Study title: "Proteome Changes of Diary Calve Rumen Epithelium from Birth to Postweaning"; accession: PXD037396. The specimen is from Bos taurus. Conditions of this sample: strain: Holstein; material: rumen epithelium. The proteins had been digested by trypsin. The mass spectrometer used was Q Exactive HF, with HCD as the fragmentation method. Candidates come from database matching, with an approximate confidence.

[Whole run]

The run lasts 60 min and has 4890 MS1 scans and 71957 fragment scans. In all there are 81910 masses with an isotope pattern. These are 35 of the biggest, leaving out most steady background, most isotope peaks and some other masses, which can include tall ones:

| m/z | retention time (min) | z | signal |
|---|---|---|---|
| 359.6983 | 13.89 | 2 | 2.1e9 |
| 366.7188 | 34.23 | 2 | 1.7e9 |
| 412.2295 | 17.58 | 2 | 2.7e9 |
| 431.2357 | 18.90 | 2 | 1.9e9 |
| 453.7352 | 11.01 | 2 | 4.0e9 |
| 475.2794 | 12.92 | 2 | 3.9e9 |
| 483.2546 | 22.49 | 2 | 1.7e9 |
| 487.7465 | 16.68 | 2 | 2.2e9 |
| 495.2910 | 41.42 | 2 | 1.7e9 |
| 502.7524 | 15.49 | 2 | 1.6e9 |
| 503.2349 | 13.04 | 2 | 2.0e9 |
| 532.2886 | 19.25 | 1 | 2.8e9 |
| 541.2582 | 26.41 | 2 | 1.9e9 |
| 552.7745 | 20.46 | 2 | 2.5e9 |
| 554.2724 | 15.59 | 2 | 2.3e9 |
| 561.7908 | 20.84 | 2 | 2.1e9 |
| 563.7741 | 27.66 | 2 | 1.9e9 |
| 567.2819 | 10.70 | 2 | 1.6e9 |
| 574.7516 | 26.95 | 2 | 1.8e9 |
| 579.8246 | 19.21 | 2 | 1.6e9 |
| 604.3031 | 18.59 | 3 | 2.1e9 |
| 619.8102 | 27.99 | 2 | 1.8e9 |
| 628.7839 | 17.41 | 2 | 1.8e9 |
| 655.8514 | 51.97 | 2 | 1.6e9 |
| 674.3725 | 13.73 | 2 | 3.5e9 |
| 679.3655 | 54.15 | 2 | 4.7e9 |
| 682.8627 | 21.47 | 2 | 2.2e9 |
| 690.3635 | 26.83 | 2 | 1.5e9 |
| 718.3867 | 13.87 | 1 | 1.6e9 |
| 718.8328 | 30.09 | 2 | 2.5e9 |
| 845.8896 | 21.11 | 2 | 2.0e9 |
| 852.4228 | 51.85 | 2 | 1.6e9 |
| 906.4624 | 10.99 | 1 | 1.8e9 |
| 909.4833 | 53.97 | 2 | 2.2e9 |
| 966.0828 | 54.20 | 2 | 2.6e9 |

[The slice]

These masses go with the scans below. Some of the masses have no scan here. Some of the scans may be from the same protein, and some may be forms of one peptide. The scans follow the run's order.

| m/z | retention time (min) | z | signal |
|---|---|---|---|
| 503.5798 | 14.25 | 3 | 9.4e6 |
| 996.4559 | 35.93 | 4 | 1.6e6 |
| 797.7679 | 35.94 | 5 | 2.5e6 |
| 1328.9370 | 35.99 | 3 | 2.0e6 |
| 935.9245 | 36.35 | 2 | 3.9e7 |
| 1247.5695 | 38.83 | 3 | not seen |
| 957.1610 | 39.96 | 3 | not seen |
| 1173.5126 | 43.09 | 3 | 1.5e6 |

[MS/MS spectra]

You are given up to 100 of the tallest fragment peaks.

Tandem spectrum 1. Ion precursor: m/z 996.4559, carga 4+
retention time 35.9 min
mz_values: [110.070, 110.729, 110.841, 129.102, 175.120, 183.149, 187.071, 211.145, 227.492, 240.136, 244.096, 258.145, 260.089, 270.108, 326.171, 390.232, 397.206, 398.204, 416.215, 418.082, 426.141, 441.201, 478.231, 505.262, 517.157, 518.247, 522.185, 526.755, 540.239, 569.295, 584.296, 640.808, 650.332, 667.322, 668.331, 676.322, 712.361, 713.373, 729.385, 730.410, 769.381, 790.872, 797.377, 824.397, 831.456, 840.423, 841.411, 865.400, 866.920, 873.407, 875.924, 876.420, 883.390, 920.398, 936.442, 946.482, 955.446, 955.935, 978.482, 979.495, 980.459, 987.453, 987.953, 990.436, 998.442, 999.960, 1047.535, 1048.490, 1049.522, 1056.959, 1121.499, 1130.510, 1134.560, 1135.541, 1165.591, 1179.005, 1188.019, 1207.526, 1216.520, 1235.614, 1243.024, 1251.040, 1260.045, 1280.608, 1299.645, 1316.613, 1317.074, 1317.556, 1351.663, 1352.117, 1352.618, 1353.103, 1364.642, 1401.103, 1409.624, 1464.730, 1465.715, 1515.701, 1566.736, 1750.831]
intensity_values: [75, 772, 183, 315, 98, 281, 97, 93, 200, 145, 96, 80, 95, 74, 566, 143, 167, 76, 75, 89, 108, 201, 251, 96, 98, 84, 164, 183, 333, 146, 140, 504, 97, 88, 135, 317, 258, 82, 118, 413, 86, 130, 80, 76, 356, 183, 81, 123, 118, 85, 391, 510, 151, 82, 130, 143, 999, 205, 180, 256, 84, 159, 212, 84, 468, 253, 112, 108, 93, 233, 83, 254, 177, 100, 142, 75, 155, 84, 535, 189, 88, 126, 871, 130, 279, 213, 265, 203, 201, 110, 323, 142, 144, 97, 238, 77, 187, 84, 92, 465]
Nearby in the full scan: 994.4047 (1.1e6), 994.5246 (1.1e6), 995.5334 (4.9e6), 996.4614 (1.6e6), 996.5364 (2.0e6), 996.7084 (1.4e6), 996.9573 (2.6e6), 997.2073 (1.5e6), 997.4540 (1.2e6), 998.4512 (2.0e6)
Putative IDs:
1) ASEKPAGAQDPIDALSGDFDSC[Carbamidomethyl]PSTTETSTDTPKDKDK: high, 99%
Assigned peaks: 129.10 y_1-18 | 183.15 internal PI-28 | 187.07 internal DA | 211.15 internal PI | 240.14 internal EK-18 | 258.15 internal EK | 260.09 internal SGD | 270.11 b_3-18 | 326.17 internal DPI | 390.23 y_3 | 397.21 internal PIDA | 398.20 b_4-18 | 416.22 b_4 | 441.20 internal DPID | 478.23 b_10^2 | 505.26 y_4 | 518.25 b_11-17^2 | 526.76 b_11^2 | 540.24 internal PAGAQD | 584.30 b_6 | 640.81 b_13^2 | 667.32 b_14-18^2 | 676.32 b_14^2 | 712.36 b_8 | 713.37 y_6-17 | 730.41 y_6 | 831.46 y_7 | 840.42 b_9 | 866.92 y_16-18^2 | 875.92 y_16^2 | 876.42 y_16^2 M+1 | 946.48 y_8 | 955.45 b_10 | 955.94 y_17^2 | 990.44 y_18-18^2 | 1047.54 y_9 | 1056.96 y_19^2 | 1121.50 y_20-18^2 | 1130.51 y_20^2 | 1134.56 y_10 | 1165.59 b_12 | 1179.01 y_21-18^2 | 1188.02 y_21^2 | 1207.53 y_22-18^2 | 1216.52 y_22^2 | 1235.61 y_11 | 1251.04 b_25-17^2 | 1260.05 y_23^2 | 1280.61 b_13 | 1351.66 b_14 | 1352.12 y_25^2 | 1352.62 y_25^2 M+1 | 1364.64 y_12 | 1401.10 y_26-17^2 | 1409.62 y_26^2 | 1464.73 b_15 | 1465.72 y_13 | 1566.74 y_14 | 1750.83 y_16

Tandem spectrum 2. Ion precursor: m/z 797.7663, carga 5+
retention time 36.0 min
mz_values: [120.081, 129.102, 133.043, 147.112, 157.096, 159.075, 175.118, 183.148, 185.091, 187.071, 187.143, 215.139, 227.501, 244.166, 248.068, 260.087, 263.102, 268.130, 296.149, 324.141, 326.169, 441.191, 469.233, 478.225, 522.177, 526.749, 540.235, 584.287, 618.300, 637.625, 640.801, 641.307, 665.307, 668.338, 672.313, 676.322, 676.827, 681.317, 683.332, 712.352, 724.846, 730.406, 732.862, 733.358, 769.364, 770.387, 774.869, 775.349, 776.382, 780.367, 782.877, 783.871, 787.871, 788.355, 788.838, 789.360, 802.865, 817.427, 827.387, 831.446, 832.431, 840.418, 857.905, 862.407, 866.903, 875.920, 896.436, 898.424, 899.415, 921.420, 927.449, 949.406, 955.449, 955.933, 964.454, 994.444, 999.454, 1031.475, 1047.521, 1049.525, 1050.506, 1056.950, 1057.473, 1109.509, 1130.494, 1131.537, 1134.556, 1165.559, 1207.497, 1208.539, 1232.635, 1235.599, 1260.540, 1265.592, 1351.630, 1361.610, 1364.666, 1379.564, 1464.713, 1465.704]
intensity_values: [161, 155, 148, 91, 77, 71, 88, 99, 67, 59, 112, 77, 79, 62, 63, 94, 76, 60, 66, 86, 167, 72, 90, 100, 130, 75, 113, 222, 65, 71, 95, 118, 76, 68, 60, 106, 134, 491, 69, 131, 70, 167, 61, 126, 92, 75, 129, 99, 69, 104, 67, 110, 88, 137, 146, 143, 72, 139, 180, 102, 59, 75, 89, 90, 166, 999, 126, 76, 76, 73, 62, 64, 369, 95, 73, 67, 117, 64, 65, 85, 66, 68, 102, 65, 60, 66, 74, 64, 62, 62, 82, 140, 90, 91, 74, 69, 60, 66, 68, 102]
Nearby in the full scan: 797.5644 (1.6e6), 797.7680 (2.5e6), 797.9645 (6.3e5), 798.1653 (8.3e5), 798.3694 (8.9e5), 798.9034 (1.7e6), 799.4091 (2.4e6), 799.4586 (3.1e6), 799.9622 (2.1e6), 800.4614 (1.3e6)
Putative IDs:
1) ASEKPAGAQDPIDALSGDFDSC[Carbamidomethyl]PSTTETSTDTPKDKDK at M+2: high, 99%
Assigned peaks: 120.08 immonium F | 129.10 y_1-18 | 133.04 immonium C(cam) | 147.11 y_1 | 157.10 internal PS-28 | 159.08 b_2 | 185.09 internal PS | 187.07 internal DA | 248.07 internal SC[Carbamidomethyl] | 260.09 internal SGD | 263.10 internal DF | 326.17 internal DPI | 478.23 b_10^2 | 526.75 b_11^2 | 540.24 internal PAGAQD | 584.29 y_16^3 | 618.30 y_11^2 | 637.63 y_17^3 | 640.80 b_13^2 | 641.31 b_13^2 M+1 | 676.32 b_14^2 | 676.83 b_14^2 M+1 | 712.35 b_8 | 724.85 y_13-17^2 | 730.41 y_6 | 732.86 b_15^2 | 733.36 y_13^2 | 774.87 y_14-18^2 | 775.35 y_14-17^2 | 776.38 b_16^2 | 783.87 y_14^2 | 827.39 y_15^2 | 831.45 y_7 | 840.42 b_9 | 862.41 b_18^2 | 866.90 y_16-18^2 | 875.92 y_16^2 | 927.45 a_10 | 955.45 b_10 | 955.93 y_17^2 | 999.45 y_18^2 | 1047.52 y_9 | 1056.95 y_19^2 | 1130.49 y_20^2 | 1134.56 y_10 | 1165.56 b_12 | 1207.50 y_22-18^2 | 1235.60 y_11 | 1351.63 b_14 | 1364.67 y_12 | 1464.71 b_15 | 1465.70 y_13

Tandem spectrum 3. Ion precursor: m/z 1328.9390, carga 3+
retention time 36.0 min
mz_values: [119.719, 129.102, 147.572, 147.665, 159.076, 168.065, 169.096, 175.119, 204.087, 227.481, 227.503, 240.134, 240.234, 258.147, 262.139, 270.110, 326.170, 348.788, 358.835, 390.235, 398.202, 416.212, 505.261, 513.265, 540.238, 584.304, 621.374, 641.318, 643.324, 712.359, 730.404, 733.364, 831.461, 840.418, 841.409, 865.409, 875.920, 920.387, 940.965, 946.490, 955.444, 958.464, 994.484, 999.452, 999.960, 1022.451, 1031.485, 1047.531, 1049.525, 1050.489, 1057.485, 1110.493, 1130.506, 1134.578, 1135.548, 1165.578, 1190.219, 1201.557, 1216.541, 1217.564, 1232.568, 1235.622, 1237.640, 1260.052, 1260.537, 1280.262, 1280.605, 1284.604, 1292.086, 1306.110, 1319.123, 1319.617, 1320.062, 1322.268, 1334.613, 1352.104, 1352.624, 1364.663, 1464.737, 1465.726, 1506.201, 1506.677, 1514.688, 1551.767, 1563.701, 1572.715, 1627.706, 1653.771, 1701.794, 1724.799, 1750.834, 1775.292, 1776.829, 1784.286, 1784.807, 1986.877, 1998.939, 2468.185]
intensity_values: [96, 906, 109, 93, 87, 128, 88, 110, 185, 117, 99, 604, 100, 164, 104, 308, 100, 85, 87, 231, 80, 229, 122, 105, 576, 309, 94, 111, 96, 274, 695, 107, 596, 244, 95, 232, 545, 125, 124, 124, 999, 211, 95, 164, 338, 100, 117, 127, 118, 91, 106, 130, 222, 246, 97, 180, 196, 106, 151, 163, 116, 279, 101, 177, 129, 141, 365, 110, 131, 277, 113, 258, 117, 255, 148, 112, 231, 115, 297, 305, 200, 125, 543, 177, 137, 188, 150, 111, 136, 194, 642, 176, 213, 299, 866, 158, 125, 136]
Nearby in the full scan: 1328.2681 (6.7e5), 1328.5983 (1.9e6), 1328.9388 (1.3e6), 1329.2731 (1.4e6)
Putative IDs:
1) ASEKPAGAQDPIDALSGDFDSC[Carbamidomethyl]PSTTETSTDTPKDKDK at M+2: high, 99%
Assigned peaks: 129.10 y_1-18 | 159.08 b_2 | 169.10 internal PA | 240.13 internal EK-18 | 258.15 internal EK | 262.14 y_2 | 270.11 b_3-18 | 326.17 internal DPI | 390.24 y_3 | 398.20 b_4-18 | 416.21 b_4 | 505.26 y_4 | 513.27 b_5 | 540.24 internal PAGAQD | 584.30 b_6 | 641.32 b_7 | 712.36 b_8 | 730.40 y_6 | 733.36 y_13^2 | 831.46 y_7 | 840.42 b_9 | 875.92 y_16^2 | 946.49 y_8 | 955.44 b_10 | 999.45 y_18^2 | 999.96 y_18^2 M+1 | 1047.53 y_9 | 1130.51 y_20^2 | 1134.58 y_10 | 1165.58 b_12 | 1216.54 y_22^2 | 1232.57 y_35^3 | 1235.62 y_11 | 1260.05 y_23^2 | 1280.61 b_13 | 1322.27 p-18^3 | 1334.61 b_14-17 | 1352.10 y_25^2 | 1364.66 y_12 | 1464.74 b_15 | 1465.73 y_13 | 1514.69 y_28^2 | 1551.77 b_16 | 1563.70 y_29-17^2 | 1627.71 y_30-17^2 | 1653.77 y_15 | 1750.83 y_16 | 1775.29 y_34-18^2 | 1784.29 y_34^2

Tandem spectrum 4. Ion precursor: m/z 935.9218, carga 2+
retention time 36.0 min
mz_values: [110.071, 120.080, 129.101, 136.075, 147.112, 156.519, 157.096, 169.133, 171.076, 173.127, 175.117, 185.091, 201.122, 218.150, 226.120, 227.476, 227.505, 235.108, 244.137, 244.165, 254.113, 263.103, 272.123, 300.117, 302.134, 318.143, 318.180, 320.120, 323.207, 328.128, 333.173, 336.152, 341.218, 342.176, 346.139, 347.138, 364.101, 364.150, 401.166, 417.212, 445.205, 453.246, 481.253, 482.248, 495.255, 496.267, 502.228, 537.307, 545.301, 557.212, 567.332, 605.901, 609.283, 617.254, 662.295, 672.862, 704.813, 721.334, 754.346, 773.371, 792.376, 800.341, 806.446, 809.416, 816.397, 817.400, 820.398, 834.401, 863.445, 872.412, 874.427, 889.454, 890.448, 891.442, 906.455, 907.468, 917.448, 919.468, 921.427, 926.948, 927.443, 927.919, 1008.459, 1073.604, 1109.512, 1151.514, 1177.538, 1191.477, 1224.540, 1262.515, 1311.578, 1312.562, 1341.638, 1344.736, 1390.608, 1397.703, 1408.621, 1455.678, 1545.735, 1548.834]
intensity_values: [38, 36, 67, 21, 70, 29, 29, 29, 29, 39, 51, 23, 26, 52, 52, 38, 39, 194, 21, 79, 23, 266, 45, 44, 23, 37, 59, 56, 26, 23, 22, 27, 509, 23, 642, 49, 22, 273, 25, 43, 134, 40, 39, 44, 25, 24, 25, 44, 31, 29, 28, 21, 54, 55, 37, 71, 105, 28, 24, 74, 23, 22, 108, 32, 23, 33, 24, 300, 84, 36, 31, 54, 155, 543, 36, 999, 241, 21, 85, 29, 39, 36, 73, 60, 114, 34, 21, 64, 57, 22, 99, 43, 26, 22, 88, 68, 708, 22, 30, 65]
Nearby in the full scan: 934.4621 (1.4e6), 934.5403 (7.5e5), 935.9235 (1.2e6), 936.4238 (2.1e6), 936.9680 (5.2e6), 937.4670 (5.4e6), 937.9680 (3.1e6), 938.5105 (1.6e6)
Putative IDs:
1) DFTVPSDTSSPQFEDAK: high, 99%
Assigned peaks: 120.08 immonium F | 129.10 y_1-18 | 147.11 y_1 | 201.12 y_2-17 | 218.15 y_2 | 235.11 a_2 | 254.11 internal SSP-18 | 263.10 b_2 | 272.12 internal SSP | 300.12 internal PSD | 333.17 y_3 | 336.15 a_3 | 346.14 b_3-18 | 364.15 b_3 | 401.17 internal PSDT | 445.21 b_4-18 | 502.23 internal PQFE | 609.28 y_5 | 617.25 internal PQFED | 704.81 y_13^2 | 754.35 y_14^2 | 816.40 y_7-18 | 834.40 y_7 | 921.43 y_8 | 1008.46 y_9 | 1109.51 y_10 | 1224.54 y_11 | 1311.58 y_12 | 1390.61 y_13-18 | 1408.62 y_13

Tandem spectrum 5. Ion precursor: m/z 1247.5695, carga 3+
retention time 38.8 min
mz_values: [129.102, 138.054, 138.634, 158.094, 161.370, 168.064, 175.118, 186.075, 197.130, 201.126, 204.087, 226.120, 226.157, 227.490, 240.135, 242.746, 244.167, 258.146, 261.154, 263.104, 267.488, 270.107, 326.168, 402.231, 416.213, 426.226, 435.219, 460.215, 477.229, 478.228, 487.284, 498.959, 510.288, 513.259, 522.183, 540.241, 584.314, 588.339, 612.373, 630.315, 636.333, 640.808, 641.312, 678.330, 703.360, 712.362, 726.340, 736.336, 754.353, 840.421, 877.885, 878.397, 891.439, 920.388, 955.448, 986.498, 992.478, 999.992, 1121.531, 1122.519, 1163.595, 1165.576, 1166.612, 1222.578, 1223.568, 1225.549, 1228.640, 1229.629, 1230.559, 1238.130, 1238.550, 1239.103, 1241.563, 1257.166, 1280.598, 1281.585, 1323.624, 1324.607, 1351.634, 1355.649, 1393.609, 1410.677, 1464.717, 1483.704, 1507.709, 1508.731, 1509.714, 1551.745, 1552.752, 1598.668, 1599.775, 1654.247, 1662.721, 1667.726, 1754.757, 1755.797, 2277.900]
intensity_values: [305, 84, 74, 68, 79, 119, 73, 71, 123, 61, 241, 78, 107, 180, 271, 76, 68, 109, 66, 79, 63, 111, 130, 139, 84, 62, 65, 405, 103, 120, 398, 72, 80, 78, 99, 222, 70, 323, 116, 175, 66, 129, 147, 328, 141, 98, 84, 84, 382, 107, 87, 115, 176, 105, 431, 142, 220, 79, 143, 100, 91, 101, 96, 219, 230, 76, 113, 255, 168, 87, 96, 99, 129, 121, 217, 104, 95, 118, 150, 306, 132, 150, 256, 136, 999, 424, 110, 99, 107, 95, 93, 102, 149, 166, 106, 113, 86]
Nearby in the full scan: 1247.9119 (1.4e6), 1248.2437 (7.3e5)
Putative IDs:
1) ASEKPAGAQDPIDALSGDFDSC[Carbamidomethyl]PSTTETSTDTPKDK at M+1: high, 99%
Assigned peaks: 129.10 y_1-18 | 226.12 internal PAG | 226.16 internal KP | 240.14 internal EK-18 | 258.15 internal EK | 263.10 internal DF | 270.11 b_3-18 | 326.17 internal DPI | 416.21 b_4 | 478.23 b_10^2 | 487.28 y_4 | 510.29 internal PIDAL | 513.26 b_5 | 540.24 internal PAGAQD | 584.31 b_6 | 588.34 y_5 | 640.81 b_13^2 | 641.31 b_13^2 M+1 | 703.36 y_6 | 712.36 b_8 | 754.35 y_14^2 | 840.42 b_9 | 877.89 y_16^2 | 891.44 y_8 | 955.45 b_10 | 992.48 y_9 | 1121.53 y_10 | 1165.58 b_12 | 1222.58 y_11 | 1230.56 y_23^2 | 1241.56 p-17^3 | 1280.60 b_13 | 1323.62 y_12 | 1351.63 b_14 | 1393.61 y_13-17 | 1410.68 y_13 | 1464.72 b_15 | 1507.71 y_14 | 1551.75 b_16 | 1552.75 b_16 M+1 | 1654.25 y_32-17^2 | 1662.72 y_32^2 | 1667.73 y_15 | 1754.76 y_16

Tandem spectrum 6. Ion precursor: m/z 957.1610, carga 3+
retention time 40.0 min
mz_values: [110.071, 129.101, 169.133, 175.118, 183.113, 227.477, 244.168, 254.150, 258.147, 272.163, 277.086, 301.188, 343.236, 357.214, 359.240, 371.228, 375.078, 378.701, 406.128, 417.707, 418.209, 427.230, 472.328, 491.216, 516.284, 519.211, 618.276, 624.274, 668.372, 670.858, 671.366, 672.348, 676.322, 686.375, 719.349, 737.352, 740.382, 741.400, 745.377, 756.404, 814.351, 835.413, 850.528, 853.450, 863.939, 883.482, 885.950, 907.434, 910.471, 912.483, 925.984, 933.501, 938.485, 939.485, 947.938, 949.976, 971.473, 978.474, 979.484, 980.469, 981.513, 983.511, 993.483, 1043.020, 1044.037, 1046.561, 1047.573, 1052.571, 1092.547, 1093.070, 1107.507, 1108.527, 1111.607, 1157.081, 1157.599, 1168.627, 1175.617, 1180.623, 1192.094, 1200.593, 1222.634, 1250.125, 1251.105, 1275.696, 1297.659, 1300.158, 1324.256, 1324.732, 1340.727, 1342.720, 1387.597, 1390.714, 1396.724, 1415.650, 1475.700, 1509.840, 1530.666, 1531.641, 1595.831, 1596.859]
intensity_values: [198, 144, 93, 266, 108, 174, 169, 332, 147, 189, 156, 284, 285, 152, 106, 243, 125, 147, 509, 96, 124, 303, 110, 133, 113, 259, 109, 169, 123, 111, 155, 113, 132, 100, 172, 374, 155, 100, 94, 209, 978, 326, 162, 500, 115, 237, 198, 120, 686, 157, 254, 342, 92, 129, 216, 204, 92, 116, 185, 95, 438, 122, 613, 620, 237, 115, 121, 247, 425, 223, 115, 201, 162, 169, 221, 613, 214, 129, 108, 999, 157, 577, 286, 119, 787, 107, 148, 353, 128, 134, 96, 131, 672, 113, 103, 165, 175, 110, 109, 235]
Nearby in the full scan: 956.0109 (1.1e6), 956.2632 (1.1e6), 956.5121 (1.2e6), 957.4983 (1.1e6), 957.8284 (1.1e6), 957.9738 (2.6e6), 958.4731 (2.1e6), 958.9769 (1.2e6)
Putative IDs: no peptide assigned

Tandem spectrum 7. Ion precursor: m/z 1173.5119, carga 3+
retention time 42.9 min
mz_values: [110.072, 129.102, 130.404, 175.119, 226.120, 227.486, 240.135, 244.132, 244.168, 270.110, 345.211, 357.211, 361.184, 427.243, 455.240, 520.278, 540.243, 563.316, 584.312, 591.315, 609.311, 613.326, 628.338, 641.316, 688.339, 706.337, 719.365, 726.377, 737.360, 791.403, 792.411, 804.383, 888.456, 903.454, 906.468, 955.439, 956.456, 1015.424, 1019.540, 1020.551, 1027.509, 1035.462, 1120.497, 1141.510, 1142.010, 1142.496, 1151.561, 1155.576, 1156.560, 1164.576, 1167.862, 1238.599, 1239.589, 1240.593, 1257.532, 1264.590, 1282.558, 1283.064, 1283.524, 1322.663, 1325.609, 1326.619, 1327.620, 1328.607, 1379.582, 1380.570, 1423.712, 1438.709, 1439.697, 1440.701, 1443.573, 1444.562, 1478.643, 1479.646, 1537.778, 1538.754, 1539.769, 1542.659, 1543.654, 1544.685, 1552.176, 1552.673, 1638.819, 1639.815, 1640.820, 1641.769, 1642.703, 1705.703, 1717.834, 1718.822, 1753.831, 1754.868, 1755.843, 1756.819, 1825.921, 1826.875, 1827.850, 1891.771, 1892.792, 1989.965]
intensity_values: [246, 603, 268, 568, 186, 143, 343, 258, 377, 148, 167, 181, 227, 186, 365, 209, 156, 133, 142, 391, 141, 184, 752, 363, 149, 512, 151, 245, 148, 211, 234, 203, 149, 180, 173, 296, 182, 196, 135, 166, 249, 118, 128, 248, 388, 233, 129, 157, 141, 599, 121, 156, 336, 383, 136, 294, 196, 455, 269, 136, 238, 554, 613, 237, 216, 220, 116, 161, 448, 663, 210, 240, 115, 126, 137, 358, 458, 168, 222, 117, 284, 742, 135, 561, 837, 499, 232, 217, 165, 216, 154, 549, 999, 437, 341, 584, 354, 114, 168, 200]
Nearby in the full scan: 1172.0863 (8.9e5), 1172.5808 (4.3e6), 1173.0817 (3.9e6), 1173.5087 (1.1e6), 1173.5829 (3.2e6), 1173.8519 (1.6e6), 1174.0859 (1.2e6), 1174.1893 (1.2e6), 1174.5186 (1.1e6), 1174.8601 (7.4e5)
Putative IDs:
1) ASEKPAGAQDPIDALSGDFDSC[Carbamidomethyl]PSTTETSTDTPK, carrying a sodium ion in place of a proton (+21.982 Da) at an undetermined site: low, 40%
Assigned peaks: 129.10 y_1-18 | 244.17 y_2 | 270.11 b_3-18 | 345.21 y_3 | 584.31 b_6 | 641.32 b_7 | 955.44 b_10 | 1035.46 b_11-17 | 1167.86 p-17^3 | 1264.59 y_12 | 1282.56 y_24^2 | 1283.06 y_24^2 M+1 | 1479.65 b_29^2 | 1543.65 y_30-17^2 | 1552.18 y_30^2 | 1552.67 y_30^2 M+1

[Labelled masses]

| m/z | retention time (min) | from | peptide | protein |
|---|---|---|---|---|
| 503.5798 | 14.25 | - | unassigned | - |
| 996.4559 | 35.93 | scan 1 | ASEKPAGAQDPIDALSGDFDSC[Carbamidomethyl]PSTTETSTDTPKDKDK | Calpastatin (Q9XSX1) |
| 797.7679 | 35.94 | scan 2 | ASEKPAGAQDPIDALSGDFDSC[Carbamidomethyl]PSTTETSTDTPKDKDK at M+2 | Calpastatin (Q9XSX1) |
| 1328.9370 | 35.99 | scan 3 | ASEKPAGAQDPIDALSGDFDSC[Carbamidomethyl]PSTTETSTDTPKDKDK at M+2 | Calpastatin (Q9XSX1) |
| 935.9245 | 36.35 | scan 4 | DFTVPSDTSSPQFEDAK | Calpastatin (Q9XSX1) |
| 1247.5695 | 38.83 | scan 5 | ASEKPAGAQDPIDALSGDFDSC[Carbamidomethyl]PSTTETSTDTPKDK at M+1 | Calpastatin (Q9XSX1) |
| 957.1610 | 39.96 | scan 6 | unassigned | - |
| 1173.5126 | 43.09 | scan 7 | ASEKPAGAQDPIDALSGDFDSC[Carbamidomethyl]PSTTETSTDTPK plus a sodium ion in place of a proton (+21.982 Da), site not determined (only a guess) | Calpastatin (Q9XSX1), if the peptide is right |

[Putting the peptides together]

- Scans 1, 2, 3, 4 and 5: 3 peptides of Calpastatin (Q9XSX1). These scans cover residues 589-605 and 713-750 of its 786 residues. Scan 7 may belong here too.